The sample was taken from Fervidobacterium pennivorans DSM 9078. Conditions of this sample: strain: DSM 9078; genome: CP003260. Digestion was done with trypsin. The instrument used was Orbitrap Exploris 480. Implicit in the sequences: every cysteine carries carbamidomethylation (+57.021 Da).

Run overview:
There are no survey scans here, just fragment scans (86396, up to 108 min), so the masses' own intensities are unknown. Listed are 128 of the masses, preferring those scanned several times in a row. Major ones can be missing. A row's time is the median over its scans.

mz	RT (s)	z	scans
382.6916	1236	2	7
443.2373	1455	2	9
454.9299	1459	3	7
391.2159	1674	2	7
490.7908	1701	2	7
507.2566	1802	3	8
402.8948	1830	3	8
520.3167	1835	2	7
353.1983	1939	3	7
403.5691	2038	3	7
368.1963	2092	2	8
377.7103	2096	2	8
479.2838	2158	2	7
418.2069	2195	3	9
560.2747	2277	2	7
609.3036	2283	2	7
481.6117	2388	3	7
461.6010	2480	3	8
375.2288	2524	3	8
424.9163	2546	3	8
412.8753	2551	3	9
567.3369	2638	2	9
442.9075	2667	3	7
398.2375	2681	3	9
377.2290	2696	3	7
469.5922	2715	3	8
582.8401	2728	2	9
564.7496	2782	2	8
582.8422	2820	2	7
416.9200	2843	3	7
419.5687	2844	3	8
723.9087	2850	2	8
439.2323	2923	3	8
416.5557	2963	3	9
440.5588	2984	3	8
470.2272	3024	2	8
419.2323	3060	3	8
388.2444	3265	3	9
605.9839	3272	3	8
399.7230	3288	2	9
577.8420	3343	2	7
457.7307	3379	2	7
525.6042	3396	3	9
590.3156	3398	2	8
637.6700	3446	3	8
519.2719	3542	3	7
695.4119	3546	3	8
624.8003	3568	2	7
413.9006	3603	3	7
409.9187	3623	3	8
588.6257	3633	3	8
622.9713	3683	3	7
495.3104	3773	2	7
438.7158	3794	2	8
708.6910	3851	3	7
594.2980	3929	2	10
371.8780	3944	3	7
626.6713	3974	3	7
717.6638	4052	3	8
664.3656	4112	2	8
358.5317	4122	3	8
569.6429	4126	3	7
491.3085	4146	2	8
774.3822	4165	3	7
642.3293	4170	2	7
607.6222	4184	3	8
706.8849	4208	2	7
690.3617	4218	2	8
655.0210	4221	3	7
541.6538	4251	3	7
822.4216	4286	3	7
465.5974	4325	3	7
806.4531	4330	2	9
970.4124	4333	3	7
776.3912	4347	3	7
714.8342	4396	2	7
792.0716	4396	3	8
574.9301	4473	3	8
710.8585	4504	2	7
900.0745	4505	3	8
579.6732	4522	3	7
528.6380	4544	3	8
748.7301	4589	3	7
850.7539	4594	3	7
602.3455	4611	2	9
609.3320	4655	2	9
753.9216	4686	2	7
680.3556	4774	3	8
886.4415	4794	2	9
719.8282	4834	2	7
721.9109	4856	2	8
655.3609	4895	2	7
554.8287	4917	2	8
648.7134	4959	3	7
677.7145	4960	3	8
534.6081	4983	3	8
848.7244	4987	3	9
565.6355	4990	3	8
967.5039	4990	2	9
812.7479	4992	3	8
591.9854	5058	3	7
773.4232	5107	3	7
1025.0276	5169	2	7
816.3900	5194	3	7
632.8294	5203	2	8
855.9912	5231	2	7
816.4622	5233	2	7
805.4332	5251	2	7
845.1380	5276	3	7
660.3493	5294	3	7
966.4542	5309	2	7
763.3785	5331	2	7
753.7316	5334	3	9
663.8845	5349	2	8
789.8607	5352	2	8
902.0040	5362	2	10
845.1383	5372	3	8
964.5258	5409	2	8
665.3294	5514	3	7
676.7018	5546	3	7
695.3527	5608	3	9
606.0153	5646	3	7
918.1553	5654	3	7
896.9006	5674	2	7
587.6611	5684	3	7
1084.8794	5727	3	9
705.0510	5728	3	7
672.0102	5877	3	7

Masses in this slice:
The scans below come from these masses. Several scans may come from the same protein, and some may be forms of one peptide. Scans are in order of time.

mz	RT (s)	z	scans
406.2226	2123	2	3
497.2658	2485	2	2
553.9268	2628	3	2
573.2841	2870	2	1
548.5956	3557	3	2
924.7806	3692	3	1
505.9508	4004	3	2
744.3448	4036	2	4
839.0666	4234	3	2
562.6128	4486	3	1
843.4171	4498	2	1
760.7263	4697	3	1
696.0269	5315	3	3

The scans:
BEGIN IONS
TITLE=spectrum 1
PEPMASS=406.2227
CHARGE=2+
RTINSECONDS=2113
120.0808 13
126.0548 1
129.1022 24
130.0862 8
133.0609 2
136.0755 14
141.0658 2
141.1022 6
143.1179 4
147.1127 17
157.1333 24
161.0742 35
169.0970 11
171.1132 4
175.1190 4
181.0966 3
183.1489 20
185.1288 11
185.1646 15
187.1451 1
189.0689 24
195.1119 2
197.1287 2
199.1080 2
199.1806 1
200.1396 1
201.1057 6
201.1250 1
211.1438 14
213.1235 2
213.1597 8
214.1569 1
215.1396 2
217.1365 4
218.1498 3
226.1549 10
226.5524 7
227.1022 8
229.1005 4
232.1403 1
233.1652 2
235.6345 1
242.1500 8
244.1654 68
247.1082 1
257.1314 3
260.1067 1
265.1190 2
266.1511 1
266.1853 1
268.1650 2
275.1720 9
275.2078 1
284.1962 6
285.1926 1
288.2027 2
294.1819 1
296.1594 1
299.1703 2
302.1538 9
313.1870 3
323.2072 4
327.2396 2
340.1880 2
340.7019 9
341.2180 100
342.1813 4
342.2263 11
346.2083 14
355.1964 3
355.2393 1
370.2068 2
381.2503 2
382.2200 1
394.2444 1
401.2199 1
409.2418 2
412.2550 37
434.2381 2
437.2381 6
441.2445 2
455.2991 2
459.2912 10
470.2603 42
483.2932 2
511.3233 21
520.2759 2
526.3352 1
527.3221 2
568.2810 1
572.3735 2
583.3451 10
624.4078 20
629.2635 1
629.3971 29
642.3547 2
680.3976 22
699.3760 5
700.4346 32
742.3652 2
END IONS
Fragment ions:
147.1127: y1
244.1654: y2
470.2603: y4
235.6345: y4^2+
583.3451: y5
680.3976: y6
340.7019: y6^2+
229.1005: b2
342.1813: b3
568.2810: b5
129.1022: y1-18
130.0862: y1-17
226.1549: y2-18
355.1964: y3-18
201.1057: a2
340.1880: int LPE
437.2381: int PLPE
Top hit: MPLPEPK - 98%
Source protein: Polyribonucleotide nucleotidyltransferase (pnp, H9U9Z9)

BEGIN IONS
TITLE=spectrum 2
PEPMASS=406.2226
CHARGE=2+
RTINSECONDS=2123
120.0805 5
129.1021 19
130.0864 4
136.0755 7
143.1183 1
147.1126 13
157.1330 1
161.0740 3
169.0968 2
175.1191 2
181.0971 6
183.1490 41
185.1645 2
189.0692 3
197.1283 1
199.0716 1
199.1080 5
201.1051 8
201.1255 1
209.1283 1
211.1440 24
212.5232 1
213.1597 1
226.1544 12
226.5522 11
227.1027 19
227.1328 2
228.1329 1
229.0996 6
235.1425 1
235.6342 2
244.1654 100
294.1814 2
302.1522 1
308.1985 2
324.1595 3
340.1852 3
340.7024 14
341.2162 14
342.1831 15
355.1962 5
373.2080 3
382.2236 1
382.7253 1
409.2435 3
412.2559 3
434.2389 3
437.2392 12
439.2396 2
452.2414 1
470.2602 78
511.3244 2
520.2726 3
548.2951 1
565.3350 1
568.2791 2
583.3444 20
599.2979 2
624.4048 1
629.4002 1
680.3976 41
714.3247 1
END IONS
Same precursor as scan 1 and at about the same time. Recurring here: that scan's b5, y1, y2, y4, y4^2+, y5, y6 and y6^2+.
Fragment ions:
147.1126: y1
244.1654: y2
373.2080: y3
470.2602: y4
235.6342: y4^2+
583.3444: y5
680.3976: y6
340.7024: y6^2+
229.0996: b2
342.1831: b3
439.2396: b4
568.2791: b5
129.1021: y1-18
130.0864: y1-17
226.1544: y2-18
355.1962: y3-18
565.3350: y5-18
201.1051: a2
183.1490: int PL-28
199.1080: int PE-28
211.1440: int PL
227.1027: int PE
308.1985: int PLP
340.1852: int LPE
437.2392: int PLPE
Top hit: MPLPEPK - 99%
Source protein: Polyribonucleotide nucleotidyltransferase (pnp, H9U9Z9)

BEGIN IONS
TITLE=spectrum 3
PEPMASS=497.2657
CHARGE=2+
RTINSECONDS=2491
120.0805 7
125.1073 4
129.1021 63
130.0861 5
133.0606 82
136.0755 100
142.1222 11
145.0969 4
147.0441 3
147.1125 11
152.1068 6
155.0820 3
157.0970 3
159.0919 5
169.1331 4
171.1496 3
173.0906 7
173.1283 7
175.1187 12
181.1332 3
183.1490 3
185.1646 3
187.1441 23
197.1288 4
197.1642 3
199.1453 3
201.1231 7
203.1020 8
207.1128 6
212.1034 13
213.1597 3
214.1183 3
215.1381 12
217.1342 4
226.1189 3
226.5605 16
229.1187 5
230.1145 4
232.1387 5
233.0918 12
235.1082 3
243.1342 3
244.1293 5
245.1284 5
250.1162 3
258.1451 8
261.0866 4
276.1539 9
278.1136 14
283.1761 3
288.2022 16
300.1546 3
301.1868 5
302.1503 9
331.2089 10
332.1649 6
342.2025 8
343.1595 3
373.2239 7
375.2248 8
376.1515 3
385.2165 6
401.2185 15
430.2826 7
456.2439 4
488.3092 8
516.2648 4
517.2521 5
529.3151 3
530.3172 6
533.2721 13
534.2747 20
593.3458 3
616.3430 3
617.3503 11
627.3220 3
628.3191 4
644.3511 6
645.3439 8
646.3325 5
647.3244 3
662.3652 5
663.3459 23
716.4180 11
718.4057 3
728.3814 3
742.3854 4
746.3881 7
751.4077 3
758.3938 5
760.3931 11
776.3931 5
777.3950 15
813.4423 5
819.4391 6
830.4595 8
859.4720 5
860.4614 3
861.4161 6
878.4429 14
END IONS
Fragment ions:
147.1125: y1
276.1539: y2
375.2248: y3
488.3092: y4
617.3503: y5
716.4180: y6
830.4595: y7
278.1136: b2
129.1021: y1-18
130.0861: y1-17
258.1451: y2-18
813.4423: y7-17
261.0866: b2-17
250.1162: a2
342.2025: int VEL
343.1595: int NVE
456.2439: int NVEL
136.0755: imm. Y
Top hit: YNVELVEK - 99%
Source protein: Polyribonucleotide nucleotidyltransferase (pnp, H9U9Z9)

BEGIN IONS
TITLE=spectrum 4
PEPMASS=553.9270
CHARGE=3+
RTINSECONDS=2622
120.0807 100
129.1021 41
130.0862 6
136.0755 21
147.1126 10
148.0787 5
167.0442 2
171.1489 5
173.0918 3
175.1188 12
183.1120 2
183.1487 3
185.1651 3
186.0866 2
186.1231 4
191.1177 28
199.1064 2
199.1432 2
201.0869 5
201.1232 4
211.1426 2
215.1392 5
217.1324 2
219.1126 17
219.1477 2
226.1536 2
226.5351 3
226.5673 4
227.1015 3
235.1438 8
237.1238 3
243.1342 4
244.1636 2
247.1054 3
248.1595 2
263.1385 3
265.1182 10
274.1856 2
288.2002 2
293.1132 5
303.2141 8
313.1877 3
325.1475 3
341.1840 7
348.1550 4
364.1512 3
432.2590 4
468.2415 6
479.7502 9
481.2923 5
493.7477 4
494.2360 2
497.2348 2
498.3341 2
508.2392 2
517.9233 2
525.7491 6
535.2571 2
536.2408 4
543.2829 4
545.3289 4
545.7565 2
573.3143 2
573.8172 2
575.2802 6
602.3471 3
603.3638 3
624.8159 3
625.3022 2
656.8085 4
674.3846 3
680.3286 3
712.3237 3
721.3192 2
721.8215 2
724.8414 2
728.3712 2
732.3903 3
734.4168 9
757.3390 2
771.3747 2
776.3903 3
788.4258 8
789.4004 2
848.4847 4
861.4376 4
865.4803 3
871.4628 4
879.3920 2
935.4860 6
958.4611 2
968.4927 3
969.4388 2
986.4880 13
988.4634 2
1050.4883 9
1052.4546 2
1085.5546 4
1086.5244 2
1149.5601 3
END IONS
Fragment ions:
175.1188: y1
303.2141: y2
432.2590: y3
674.3846: y5
788.4258: y6
468.2415: y7^2+
1050.4883: y8
525.7491: y8^2+
1149.5601: y9
575.2802: y9^2+
656.8085: y10^2+
219.1126: b2
348.1550: b3
871.4628: y7-64
986.4880: y8-64
493.7477: y8-64^2+
1085.5546: y9-64
543.2829: y9-64^2+
624.8159: y10-64^2+
712.3237: y11-18^2+
191.1177: a2
173.0918: int AE-28
201.0869: int AE
215.1392: int EL-28
235.1438: int YV-28
243.1342: int EL
263.1385: int YV
265.1182: int EY-28
293.1132: int EY
364.1512: int AEY
120.0807: imm. F
136.0755: imm. Y
Top hit: FAEYVDM(+15.99)NELEKR - 99%
Source protein: Polyribonucleotide nucleotidyltransferase (pnp, H9U9Z9)

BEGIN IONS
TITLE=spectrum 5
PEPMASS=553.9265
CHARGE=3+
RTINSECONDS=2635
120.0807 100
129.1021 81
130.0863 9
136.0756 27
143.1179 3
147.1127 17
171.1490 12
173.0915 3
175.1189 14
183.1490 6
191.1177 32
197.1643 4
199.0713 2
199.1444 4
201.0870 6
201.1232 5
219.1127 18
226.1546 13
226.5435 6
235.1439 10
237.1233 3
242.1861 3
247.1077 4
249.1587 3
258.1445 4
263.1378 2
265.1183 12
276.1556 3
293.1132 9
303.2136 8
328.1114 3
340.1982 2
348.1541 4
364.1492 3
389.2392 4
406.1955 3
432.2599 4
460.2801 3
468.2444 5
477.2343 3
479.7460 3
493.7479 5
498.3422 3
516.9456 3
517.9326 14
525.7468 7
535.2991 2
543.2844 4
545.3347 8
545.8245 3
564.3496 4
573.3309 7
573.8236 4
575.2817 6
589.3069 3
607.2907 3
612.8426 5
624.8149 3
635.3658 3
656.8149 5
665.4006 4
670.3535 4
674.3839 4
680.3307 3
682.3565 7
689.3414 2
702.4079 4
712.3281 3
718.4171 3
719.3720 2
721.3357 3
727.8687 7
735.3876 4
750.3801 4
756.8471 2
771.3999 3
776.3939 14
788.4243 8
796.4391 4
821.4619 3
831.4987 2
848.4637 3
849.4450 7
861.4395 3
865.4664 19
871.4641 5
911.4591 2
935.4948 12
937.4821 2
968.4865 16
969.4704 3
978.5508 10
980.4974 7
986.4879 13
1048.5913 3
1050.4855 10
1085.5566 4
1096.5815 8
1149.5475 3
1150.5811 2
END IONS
The same precursor as scan 4 and at about the same time. Shared peaks include that scan's y3, y5, y6, y8, y8^2+, y9, y9^2+ and y10^2+.
Fragment ions:
175.1189: y1
303.2136: y2
432.2599: y3
545.3347: y4
674.3839: y5
788.4243: y6
1050.4855: y8
525.7468: y8^2+
1149.5475: y9
575.2817: y9^2+
656.8149: y10^2+
721.3357: y11^2+
756.8471: y12^2+
219.1127: b2
348.1541: b3
771.3999: y6-17
871.4641: y7-64
986.4879: y8-64
493.7479: y8-64^2+
1085.5566: y9-64
543.2844: y9-64^2+
624.8149: y10-64^2+
712.3281: y11-18^2+
191.1177: a2
364.1492: int AEY
120.0807: imm. F
136.0756: imm. Y
Top hit: FAEYVDM(+15.99)NELEKR - 99%
Source protein: Polyribonucleotide nucleotidyltransferase (pnp, H9U9Z9)

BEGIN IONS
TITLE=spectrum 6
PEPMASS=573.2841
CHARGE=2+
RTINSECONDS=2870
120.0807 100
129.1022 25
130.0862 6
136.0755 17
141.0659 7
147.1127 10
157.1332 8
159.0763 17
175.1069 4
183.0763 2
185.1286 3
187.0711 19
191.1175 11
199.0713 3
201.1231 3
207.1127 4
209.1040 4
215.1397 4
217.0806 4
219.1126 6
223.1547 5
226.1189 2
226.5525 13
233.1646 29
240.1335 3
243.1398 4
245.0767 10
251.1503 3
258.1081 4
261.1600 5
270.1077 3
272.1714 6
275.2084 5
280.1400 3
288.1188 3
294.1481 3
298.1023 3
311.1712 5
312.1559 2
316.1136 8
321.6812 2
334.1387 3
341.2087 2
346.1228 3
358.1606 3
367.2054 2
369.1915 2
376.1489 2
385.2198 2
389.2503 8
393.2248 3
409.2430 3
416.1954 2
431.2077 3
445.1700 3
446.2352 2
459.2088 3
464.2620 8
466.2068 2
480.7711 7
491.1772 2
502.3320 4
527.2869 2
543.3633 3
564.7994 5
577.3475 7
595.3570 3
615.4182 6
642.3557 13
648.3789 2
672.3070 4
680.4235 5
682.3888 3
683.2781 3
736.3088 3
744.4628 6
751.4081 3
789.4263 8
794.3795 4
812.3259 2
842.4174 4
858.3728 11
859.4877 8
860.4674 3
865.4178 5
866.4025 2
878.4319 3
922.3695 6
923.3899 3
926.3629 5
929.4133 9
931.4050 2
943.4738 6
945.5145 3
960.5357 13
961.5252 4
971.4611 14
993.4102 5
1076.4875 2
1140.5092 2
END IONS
Fragment ions:
175.1069: y2
385.2198: b3
595.3570: b5
682.3888: b6
842.4174: b7
971.4611: b8
367.2054: b3-18
464.2620: b4-18
577.3475: b5-18
201.1231: a2
Top hit: DIRPISCEVG - 70%
Source protein: Polyribonucleotide nucleotidyltransferase (pnp, H9U9Z9), if the peptide is right

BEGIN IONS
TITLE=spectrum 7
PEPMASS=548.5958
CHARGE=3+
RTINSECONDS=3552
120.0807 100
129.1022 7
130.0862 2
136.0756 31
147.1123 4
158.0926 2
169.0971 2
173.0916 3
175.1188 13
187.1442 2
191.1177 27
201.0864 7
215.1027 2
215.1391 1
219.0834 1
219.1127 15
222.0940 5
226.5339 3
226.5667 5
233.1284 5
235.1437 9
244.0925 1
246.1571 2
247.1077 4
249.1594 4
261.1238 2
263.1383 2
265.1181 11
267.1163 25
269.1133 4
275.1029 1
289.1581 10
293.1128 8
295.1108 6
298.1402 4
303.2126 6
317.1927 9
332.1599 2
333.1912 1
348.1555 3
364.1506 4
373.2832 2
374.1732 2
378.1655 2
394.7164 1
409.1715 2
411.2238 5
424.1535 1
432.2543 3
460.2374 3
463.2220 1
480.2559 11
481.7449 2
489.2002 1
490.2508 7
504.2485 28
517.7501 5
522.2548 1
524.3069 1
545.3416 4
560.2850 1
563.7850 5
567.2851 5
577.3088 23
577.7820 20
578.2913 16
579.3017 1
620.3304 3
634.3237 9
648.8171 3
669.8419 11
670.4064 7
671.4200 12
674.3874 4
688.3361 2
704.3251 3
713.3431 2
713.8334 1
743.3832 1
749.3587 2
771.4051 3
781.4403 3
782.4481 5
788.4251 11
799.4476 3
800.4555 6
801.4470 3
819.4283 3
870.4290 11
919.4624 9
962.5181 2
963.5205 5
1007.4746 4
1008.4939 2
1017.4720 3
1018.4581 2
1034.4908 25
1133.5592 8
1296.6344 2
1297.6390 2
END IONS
Compared with scan 5, this peptide measures about 15.99 Da lighter. Recurring here: that scan's b2, b3, y1, y2, y3, y4, y5 and y6. Shifted by that mass, divided by the ion's charge: scan 5's y8 to 1034.4908, y8^2+ to 517.7501, y9 to 1133.5592, y9^2+ to 567.2851, y10^2+ to 648.8171.
Fragment ions:
175.1188: y1
303.2126: y2
432.2543: y3
545.3416: y4
674.3874: y5
788.4251: y6
394.7164: y6^2+
919.4624: y7
460.2374: y7^2+
1034.4908: y8
517.7501: y8^2+
1133.5592: y9
567.2851: y9^2+
1296.6344: y10
648.8171: y10^2+
713.3431: y11^2+
219.1127: b2
348.1555: b3
158.0926: y1-17
771.4051: y6-17
1017.4720: y8-17
704.3251: y11-18^2+
191.1177: a2
173.0916: int AE-28
201.0864: int AE
215.1027: int VD
235.1437: int YV-28
244.0925: int NE
263.1383: int YV
265.1181: int EY-28
275.1029: int EY-18
293.1128: int EY
364.1506: int AEY
378.1655: int YVD
463.2220: int AEYV
120.0807: imm. F
136.0756: imm. Y
1297.6390: y10 isotope
Top hit: FAEYVDMNELEKR - 99%
Source protein: Polyribonucleotide nucleotidyltransferase (pnp, H9U9Z9)

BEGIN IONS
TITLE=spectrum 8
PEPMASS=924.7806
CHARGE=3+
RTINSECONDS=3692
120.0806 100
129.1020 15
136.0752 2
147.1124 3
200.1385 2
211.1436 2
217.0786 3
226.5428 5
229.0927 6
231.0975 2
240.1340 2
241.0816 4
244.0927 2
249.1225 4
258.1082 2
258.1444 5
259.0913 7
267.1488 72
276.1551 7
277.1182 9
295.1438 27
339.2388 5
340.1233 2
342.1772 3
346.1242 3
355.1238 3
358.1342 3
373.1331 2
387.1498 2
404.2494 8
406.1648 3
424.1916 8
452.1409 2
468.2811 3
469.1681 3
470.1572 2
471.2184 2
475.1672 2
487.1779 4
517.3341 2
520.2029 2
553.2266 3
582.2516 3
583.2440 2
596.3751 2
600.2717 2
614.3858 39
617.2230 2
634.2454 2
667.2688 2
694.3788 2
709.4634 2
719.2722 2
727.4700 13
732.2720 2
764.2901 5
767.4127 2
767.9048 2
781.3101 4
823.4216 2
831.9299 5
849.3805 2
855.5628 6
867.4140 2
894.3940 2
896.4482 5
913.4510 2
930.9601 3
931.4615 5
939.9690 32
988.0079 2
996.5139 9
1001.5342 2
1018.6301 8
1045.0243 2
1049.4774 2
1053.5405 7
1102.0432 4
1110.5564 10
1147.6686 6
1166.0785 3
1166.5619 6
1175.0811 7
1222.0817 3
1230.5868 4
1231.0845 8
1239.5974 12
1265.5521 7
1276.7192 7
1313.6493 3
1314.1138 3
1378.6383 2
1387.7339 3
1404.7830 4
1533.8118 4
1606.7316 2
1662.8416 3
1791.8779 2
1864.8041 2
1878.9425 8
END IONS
Fragment ions:
147.1124: y1
276.1551: y2
404.2494: y3
517.3341: y4
614.3858: y5
727.4700: y6
855.5628: y7
1018.6301: y8
1147.6686: y9
1276.7192: y10
1404.7830: y11
1533.8118: y12
767.4127: y12^2+
1662.8416: y13
831.9299: y13^2+
1791.8779: y14
896.4482: y14^2+
1878.9425: y15
939.9690: y15^2+
996.5139: y16^2+
1053.5405: y17^2+
1110.5564: y18^2+
1175.0811: y19^2+
1239.5974: y20^2+
295.1438: b2
424.1916: b3
553.2266: b4
667.2688: b5
781.3101: b6
894.3940: b7
129.1020: y1-18
258.1444: y2-18
596.3751: y5-18
709.4634: y6-18
1387.7339: y11-17
694.3788: y11-17^2+
823.4216: y13-17^2+
930.9601: y15-18^2+
931.4615: y15-17^2+
988.0079: y16-17^2+
1045.0243: y17-17^2+
1102.0432: y18-17^2+
1166.0785: y19-18^2+
1166.5619: y19-17^2+
1230.5868: y20-18^2+
1231.0845: y20-17^2+
764.2901: b6-17
267.1488: a2
211.1436: int LP
229.0927: int NN
231.0975: int EE-28
241.0816: int EE-18
244.0927: int EN
249.1225: int FE-28
258.1082: int EQ
259.0913: int EE
277.1182: int FE
339.2388: int KLP
340.1233: int ENN-18
342.1772: int NNI
346.1242: int SEE
355.1238: int EEN-18
358.1342: int ENN
373.1331: int EEN
387.1498: int EEQ
468.2811: int PLKE
471.2184: int ENNI
475.1672: int SEEE
487.1779: int EENN
520.2029: int FEEN
120.0806: imm. F
136.0752: imm. Y
Top hit: FFEENNISEEEQEEYKLPLKEK - 99%
Source protein: Polyribonucleotide nucleotidyltransferase (pnp, H9U9Z9)

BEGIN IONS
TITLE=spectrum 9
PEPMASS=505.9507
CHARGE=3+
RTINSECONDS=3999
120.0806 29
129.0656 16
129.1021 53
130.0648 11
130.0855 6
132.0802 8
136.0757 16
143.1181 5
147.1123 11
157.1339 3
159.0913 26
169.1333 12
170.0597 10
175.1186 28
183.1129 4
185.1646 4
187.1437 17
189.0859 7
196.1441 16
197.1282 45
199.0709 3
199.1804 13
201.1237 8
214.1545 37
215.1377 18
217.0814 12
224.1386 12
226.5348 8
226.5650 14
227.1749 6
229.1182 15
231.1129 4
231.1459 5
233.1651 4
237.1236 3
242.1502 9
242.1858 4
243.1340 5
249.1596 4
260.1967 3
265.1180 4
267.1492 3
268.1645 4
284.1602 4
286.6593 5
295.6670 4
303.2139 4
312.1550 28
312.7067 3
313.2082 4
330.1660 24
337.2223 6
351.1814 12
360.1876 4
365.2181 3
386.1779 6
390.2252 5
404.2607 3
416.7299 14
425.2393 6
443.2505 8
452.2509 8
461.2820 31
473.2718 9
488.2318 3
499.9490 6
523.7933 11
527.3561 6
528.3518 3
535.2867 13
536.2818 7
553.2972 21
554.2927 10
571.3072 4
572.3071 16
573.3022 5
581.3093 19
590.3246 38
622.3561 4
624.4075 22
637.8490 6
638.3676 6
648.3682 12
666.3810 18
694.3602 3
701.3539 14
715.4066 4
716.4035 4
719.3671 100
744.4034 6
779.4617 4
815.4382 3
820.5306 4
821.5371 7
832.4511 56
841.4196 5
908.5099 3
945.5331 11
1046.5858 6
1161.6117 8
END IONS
Fragment ions:
175.1186: y1
303.2139: y2
404.2607: y3
461.2820: y4
231.1459: y4^2+
590.3246: y5
295.6670: y5^2+
719.3671: y6
360.1876: y6^2+
832.4511: y7
416.7299: y7^2+
945.5331: y8
473.2718: y8^2+
1046.5858: y9
523.7933: y9^2+
1161.6117: y10
581.3093: y10^2+
637.8490: y11^2+
242.1502: b2
571.3072: b5
573.3022: y5-17
286.6593: y5-18^2+
701.3539: y6-18
351.1814: y6-18^2+
224.1386: b2-18
337.2223: b3-18
452.2509: b4-18
553.2972: b5-18
666.3810: b6-18
779.4617: b7-18
908.5099: b8-18
214.1545: a2
499.9490: prec-18^3+
187.1437: int TL-28
189.0859: int DT-28
197.1282: int TL-18
199.0709: int DT-18
199.1804: int II-28
201.1237: int ID-28
215.1377: int TL
217.0814: int DT
227.1749: int II
229.1182: int ID
243.1340: int IE
312.1550: int IDT-18
330.1660: int IDT
443.2505: int IIDT
Top hit: QIIDTLIEEGTKR - 99%
Source protein: Polyribonucleotide nucleotidyltransferase (pnp, H9U9Z9)

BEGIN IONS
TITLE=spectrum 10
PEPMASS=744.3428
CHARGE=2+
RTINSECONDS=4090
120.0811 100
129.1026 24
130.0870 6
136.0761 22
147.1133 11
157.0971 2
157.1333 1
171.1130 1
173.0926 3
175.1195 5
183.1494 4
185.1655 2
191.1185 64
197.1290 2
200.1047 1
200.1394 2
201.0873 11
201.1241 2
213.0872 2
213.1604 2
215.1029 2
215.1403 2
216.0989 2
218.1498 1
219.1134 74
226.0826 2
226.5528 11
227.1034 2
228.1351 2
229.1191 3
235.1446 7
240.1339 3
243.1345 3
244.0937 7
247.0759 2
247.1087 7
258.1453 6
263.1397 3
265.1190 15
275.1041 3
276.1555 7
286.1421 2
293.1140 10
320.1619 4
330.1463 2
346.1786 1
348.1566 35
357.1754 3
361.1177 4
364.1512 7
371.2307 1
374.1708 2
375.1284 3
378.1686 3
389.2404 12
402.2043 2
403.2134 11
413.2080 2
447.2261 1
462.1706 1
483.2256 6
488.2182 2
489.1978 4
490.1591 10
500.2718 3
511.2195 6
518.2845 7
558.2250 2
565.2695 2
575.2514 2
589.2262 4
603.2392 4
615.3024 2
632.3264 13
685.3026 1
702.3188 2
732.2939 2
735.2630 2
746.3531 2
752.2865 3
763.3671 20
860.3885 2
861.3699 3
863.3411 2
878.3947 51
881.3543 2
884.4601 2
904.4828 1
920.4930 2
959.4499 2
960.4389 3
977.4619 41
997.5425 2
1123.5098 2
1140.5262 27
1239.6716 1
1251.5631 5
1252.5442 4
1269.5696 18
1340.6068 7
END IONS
Compared with scan 7, the neutral mass is about 156.09 Da lighter. Recurring here: scan 7's b2 and b3. Moved by the same mass: scan 7's y2 to 147.1133 (y1 here), y3 to 276.1555 (y2 here), y4 to 389.2404 (y3 here), y5 to 518.2845 (y4 here), y6 to 632.3264 (y5 here).
Fragment ions:
147.1133: y1
276.1555: y2
389.2404: y3
518.2845: y4
632.3264: y5
763.3671: y6
878.3947: y7
977.4619: y8
1140.5262: y9
1269.5696: y10
1340.6068: y11
219.1134: b2
348.1566: b3
511.2195: b4
129.1026: y1-18
130.0870: y1-17
258.1453: y2-18
371.2307: y3-18
500.2718: y4-18
615.3024: y5-17
860.3885: y7-18
861.3699: y7-17
959.4499: y8-18
960.4389: y8-17
1123.5098: y9-17
1251.5631: y10-18
1252.5442: y10-17
330.1463: b3-18
191.1185: a2
320.1619: a3
483.2256: a4
173.0926: int AE-28
201.0873: int AE
215.1029: int VD
215.1403: int EL-28
216.0989: int NE-28
226.0826: int NE-18
235.1446: int YV-28
243.1345: int EL
244.0937: int NE
247.0759: int DM
263.1397: int YV
265.1190: int EY-28
275.1041: int EY-18
293.1140: int EY
357.1754: int NEL
361.1177: int DMN
364.1512: int AEY
378.1686: int YVD
488.2182: int MNEL
490.1591: int DMNE
120.0811: imm. F
136.0761: imm. Y
Top hit: FAEYVDMNELEK - 99%
Source protein: Polyribonucleotide nucleotidyltransferase (pnp, H9U9Z9)

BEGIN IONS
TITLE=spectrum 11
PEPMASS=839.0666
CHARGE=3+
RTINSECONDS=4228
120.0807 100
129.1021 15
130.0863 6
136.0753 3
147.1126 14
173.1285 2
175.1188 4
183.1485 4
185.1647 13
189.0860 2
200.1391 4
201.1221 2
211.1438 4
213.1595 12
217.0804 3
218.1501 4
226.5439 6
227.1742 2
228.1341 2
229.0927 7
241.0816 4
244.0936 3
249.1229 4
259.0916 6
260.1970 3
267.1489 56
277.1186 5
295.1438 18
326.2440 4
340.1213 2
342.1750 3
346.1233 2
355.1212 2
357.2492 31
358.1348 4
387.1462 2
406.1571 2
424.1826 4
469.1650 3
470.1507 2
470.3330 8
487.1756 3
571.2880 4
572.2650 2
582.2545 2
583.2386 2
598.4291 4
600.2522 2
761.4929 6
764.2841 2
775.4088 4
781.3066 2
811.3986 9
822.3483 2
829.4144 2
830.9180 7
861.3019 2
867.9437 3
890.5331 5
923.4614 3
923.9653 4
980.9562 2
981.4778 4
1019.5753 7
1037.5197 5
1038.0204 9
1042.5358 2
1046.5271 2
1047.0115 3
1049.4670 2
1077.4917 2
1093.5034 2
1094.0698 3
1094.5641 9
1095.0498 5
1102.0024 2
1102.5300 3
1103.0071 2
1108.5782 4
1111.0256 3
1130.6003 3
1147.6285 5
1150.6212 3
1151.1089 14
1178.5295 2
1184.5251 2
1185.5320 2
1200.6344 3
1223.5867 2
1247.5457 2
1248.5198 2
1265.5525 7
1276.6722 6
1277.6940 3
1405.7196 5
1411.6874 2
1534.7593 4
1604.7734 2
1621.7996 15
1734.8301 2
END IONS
Against scan 8, the neutral mass is about 257.14 Da lighter. Shared peaks include that scan's b2, b3, b6 and y1. Moved by the same mass: that scan's y4 to 260.1970 (y2 here), y5 to 357.2492 (y3 here), y6 to 470.3330 (y4 here), y7 to 598.4291 (y5 here), y8 to 761.4929 (y6 here).
Fragment ions:
147.1126: y1
260.1970: y2
357.2492: y3
470.3330: y4
598.4291: y5
761.4929: y6
890.5331: y7
1019.5753: y8
1147.6285: y9
1276.6722: y10
1405.7196: y11
1534.7593: y12
1621.7996: y13
811.3986: y13^2+
867.9437: y14^2+
1111.0256: y18^2+
295.1438: b2
424.1826: b3
781.3066: b6
129.1021: y1-18
130.0863: y1-17
1130.6003: y9-17
1604.7734: y13-17
764.2841: b6-17
267.1489: a2
173.1285: int IS-28
183.1485: int LP-28
189.0860: int SE-28
200.1391: int NI-28
201.1221: int IS
211.1438: int LP
217.0804: int SE
228.1341: int NI
229.0927: int NN
241.0816: int EE-18
244.0936: int EN
249.1229: int FE-28
259.0916: int EE
277.1186: int FE
342.1750: int NNI
346.1233: int SEE
358.1348: int ENN
406.1571: int FEE
487.1756: int EENN
120.0807: imm. F
136.0753: imm. Y
Top hit: FFEENNISEEEQEEYKLPLK - 99%
Source protein: Polyribonucleotide nucleotidyltransferase (pnp, H9U9Z9)

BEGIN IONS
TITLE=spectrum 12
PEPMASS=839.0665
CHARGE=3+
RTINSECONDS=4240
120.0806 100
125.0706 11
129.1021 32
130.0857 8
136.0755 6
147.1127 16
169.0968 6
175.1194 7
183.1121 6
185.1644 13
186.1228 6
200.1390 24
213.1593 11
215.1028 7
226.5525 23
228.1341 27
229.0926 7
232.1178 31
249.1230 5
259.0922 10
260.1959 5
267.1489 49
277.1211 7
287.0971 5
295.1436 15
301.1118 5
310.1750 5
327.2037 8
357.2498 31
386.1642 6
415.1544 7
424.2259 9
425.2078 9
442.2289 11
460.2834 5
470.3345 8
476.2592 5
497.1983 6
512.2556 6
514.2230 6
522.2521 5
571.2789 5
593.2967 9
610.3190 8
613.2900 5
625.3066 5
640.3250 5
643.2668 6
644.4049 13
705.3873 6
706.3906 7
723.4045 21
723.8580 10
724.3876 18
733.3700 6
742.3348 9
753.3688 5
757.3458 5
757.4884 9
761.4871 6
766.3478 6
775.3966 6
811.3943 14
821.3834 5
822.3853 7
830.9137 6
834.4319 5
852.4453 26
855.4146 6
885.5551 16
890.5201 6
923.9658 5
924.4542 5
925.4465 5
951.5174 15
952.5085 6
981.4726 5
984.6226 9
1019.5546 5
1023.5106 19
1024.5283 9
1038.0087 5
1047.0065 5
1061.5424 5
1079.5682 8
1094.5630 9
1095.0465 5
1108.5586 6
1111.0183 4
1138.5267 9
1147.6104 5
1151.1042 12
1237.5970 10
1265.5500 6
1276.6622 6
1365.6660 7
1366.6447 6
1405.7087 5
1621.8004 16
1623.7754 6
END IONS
The same precursor as scan 11 and at about the same time. Recurring here: scan 11's y7, y8, y9, y10, y11, y13, y13^2+ and y18^2+.
Fragment ions:
147.1127: y1
260.1959: y2
357.2498: y3
470.3345: y4
761.4871: y6
890.5201: y7
1019.5546: y8
1147.6104: y9
1276.6622: y10
1405.7087: y11
1621.8004: y13
811.3943: y13^2+
1111.0183: y18^2+
295.1436: b2
129.1021: y1-18
130.0857: y1-17
1038.0087: y17-17^2+
267.1489: a2
120.0806: imm. F
136.0755: imm. Y
Top hit: FFEENNISEEEQEEYKLPLK - 99%
Source protein: Polyribonucleotide nucleotidyltransferase (pnp, H9U9Z9)

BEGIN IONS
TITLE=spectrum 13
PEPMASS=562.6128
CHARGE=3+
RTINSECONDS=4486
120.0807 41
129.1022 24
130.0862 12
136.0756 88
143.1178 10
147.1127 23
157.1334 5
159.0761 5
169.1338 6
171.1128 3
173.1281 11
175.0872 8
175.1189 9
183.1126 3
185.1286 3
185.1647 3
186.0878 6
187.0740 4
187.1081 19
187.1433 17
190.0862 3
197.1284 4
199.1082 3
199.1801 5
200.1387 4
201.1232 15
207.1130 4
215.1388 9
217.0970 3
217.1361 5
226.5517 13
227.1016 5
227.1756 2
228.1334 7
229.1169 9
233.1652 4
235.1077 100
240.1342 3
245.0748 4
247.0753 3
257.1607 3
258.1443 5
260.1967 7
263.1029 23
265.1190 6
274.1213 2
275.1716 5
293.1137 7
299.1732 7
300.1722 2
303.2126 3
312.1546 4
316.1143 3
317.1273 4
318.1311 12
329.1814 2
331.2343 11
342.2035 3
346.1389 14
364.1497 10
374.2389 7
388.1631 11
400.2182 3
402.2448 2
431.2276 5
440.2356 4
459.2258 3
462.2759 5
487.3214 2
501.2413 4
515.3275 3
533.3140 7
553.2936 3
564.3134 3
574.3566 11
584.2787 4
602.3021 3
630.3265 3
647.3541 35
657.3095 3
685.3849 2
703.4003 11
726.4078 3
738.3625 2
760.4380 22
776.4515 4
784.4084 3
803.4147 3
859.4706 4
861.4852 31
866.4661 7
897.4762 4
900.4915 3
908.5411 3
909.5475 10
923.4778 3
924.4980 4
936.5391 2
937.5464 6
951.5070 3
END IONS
Fragment ions:
147.1127: y1
275.1716: y2
374.2389: y3
487.3214: y4
574.3566: y5
703.4003: y6
866.4661: y7
229.1169: b2
342.2035: b3
657.3095: b6
129.1022: y1-18
130.0862: y1-17
257.1607: y2-18
258.1443: y2-17
685.3849: y6-18
201.1232: a2
316.1143: int ADE
136.0756: imm. Y
Top hit: VELADEYYESIVQK - 99%
Source protein: Polyribonucleotide nucleotidyltransferase (pnp, H9U9Z9)

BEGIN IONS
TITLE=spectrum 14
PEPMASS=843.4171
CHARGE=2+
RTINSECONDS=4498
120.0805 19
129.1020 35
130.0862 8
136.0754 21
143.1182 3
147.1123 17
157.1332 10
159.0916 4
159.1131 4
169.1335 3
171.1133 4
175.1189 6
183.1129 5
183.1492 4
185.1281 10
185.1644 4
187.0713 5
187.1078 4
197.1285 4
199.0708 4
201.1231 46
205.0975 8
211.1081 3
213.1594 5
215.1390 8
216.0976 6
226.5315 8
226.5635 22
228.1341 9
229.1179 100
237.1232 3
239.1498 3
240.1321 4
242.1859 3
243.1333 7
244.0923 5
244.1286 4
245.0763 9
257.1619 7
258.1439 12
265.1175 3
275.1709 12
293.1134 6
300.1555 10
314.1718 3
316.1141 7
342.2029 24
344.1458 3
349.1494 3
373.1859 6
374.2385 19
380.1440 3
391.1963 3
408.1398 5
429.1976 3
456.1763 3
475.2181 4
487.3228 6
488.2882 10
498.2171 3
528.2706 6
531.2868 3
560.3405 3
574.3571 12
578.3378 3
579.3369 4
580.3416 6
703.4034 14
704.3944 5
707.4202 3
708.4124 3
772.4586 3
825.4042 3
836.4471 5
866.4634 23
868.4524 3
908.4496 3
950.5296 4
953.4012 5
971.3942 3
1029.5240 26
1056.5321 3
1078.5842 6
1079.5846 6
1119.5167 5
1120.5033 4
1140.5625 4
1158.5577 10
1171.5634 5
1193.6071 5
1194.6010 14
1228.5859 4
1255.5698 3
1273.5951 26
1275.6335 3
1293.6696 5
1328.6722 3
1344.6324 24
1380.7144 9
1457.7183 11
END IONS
Same neutral mass as scan 13, in a different charge state and at about the same time. The peaks in common include scan 13's b3, y1, y2, y3, y4, y5, y6 and y7.
Fragment ions:
147.1123: y1
275.1709: y2
374.2385: y3
487.3228: y4
574.3571: y5
703.4034: y6
866.4634: y7
1029.5240: y8
1158.5577: y9
1273.5951: y10
1344.6324: y11
1457.7183: y12
229.1179: b2
342.2029: b3
528.2706: b5
129.1020: y1-18
130.0862: y1-17
257.1619: y2-18
258.1439: y2-17
1140.5625: y9-18
1255.5698: y10-18
211.1081: b2-18
201.1231: a2
157.1332: int LA-28
185.1281: int LA
185.1644: int IV-28
187.0713: int AD
213.1594: int IV
215.1390: int EL-28
228.1341: int VQ
243.1333: int EL
245.0763: int DE
265.1175: int EY-28
293.1134: int EY
300.1555: int LAD
314.1718: int ELA
316.1141: int ADE
380.1440: int YES
408.1398: int DEY
429.1976: int ELAD
456.1763: int EYY
136.0754: imm. Y
Top hit: VELADEYYESIVQK - 99%
Source protein: Polyribonucleotide nucleotidyltransferase (pnp, H9U9Z9)

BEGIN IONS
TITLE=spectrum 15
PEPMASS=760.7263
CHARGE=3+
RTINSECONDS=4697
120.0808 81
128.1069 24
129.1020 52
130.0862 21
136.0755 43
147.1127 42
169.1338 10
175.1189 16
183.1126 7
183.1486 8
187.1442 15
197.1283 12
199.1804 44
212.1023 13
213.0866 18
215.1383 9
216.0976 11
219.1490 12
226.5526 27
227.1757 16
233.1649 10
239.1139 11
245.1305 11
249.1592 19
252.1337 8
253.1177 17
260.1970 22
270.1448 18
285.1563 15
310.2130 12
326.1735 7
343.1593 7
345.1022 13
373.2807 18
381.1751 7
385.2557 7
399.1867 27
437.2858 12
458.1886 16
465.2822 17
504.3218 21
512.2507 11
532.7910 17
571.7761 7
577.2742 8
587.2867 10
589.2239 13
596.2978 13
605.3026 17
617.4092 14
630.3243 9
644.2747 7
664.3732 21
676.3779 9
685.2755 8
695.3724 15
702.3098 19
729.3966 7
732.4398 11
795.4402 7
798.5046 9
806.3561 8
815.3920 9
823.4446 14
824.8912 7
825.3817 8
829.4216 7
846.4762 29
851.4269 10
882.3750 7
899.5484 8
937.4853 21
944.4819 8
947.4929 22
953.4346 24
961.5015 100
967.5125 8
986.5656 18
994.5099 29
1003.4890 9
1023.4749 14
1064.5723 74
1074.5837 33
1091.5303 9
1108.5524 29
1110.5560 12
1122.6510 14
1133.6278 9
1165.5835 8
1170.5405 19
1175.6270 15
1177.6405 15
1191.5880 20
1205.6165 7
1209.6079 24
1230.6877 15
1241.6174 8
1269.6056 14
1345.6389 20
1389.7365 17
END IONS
Fragment ions:
175.1189: y1
385.2557: y3
986.5656: y9
1133.6278: y10
1230.6877: y11
664.3732: y12^2+
630.3243: y16^3+
806.3561: b6
953.4346: b7
729.3966: y13-17^2+
120.0808: imm. F
136.0755: imm. Y
Top hit: FMLHYNFPPFSTGEVKPLR - 90%
Source protein: Polyribonucleotide nucleotidyltransferase (pnp, H9U9Z9)

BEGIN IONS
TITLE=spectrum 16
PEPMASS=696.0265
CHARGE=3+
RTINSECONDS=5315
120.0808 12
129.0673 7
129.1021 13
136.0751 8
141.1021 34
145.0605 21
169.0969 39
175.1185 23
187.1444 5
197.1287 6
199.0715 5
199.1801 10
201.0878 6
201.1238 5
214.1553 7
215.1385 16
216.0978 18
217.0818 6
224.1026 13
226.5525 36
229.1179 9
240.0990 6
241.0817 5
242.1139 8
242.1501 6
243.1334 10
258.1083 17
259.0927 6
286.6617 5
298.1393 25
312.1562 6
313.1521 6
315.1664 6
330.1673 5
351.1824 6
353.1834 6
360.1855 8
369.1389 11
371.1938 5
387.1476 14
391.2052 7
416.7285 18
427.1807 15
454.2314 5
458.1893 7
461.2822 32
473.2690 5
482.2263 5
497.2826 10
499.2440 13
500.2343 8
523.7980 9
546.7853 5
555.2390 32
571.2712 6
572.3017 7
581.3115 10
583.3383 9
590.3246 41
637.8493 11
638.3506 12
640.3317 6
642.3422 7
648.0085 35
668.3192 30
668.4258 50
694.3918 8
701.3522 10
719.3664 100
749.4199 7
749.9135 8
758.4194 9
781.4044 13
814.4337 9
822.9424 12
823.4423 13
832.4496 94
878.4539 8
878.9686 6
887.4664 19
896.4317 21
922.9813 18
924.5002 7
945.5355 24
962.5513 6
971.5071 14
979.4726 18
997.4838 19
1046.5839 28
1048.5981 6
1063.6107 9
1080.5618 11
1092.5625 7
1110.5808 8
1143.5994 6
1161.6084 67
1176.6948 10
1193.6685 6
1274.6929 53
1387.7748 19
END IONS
Relative to scan 9, the neutral mass is about 570.23 Da heavier. The peaks in common include that scan's y7^2+, y8, y8^2+, y9, y9^2+, y10, y10^2+ and y11^2+.
Fragment ions:
175.1185: y1
461.2822: y4
590.3246: y5
719.3664: y6
360.1855: y6^2+
832.4496: y7
416.7285: y7^2+
945.5355: y8
473.2690: y8^2+
1046.5839: y9
523.7980: y9^2+
1161.6084: y10
581.3115: y10^2+
1274.6929: y11
637.8493: y11^2+
1387.7748: y12
694.3918: y12^2+
758.4194: y13^2+
822.9424: y14^2+
887.4664: y15^2+
922.9813: y16^2+
971.5071: y17^2+
648.0085: y17^3+
145.0605: b2
242.1139: b3
313.1521: b4
286.6617: y5-18^2+
701.3522: y6-18
351.1824: y6-18^2+
814.4337: y7-18
1143.5994: y10-18
572.3017: y10-18^2+
749.4199: y13-18^2+
749.9135: y13-17^2+
878.4539: y15-18^2+
224.1026: b3-18
141.1021: int PA-28
169.0969: int PA
187.1444: int TL-28
197.1287: int TL-18
199.0715: int DT-18
201.0878: int AE
201.1238: int ID-28
214.1553: int QI-28
215.1385: int TL
217.0818: int DT
229.1179: int ID
240.0990: int EQ-18
241.0817: int EE-18
242.1501: int QI
243.1334: int IE
258.1083: int EQ
259.0927: int EE
298.1393: int PAE
312.1562: int IDT-18
330.1673: int IDT
353.1834: int EQI-18
369.1389: int EEQ-18
371.1938: int EQI
387.1476: int EEQ
427.1807: int PAEE
458.1893: int AEEQ
500.2343: int EEQI
555.2390: int PAEEQ
668.3192: int PAEEQI
638.3506: y11^2+ isotope
823.4423: y14^2+ isotope
Top hit: GSPAEEQIIDTLIEEGTKR - 99%
Source protein: Polyribonucleotide nucleotidyltransferase (pnp, H9U9Z9)

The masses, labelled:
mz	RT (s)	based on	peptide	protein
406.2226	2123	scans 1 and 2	MPLPEPK	pnp
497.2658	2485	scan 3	YNVELVEK	pnp
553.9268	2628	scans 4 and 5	FAEYVDM(+15.99)NELEKR	pnp
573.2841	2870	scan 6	DIRPISCEVG (uncertain)	pnp, if the peptide is right
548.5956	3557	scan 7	FAEYVDMNELEKR	pnp
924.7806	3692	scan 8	FFEENNISEEEQEEYKLPLKEK	pnp
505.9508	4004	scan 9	QIIDTLIEEGTKR	pnp
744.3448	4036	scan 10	FAEYVDMNELEK	pnp
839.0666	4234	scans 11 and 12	FFEENNISEEEQEEYKLPLK	pnp
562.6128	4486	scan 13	VELADEYYESIVQK	pnp
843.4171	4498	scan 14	VELADEYYESIVQK	pnp
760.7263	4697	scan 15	FMLHYNFPPFSTGEVKPLR	pnp
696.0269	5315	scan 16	GSPAEEQIIDTLIEEGTKR	pnp

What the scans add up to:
- Scans 1, 2, 3, 4, 5, 7, 8, 9, 10, 11, 12, 13, 14, 15 and 16: 10 peptides of Polyribonucleotide nucleotidyltransferase (pnp, H9U9Z9). These scans cover residues 230-257, 267-302 and 363-400 of its 694 residues. Scan 6 may belong here too.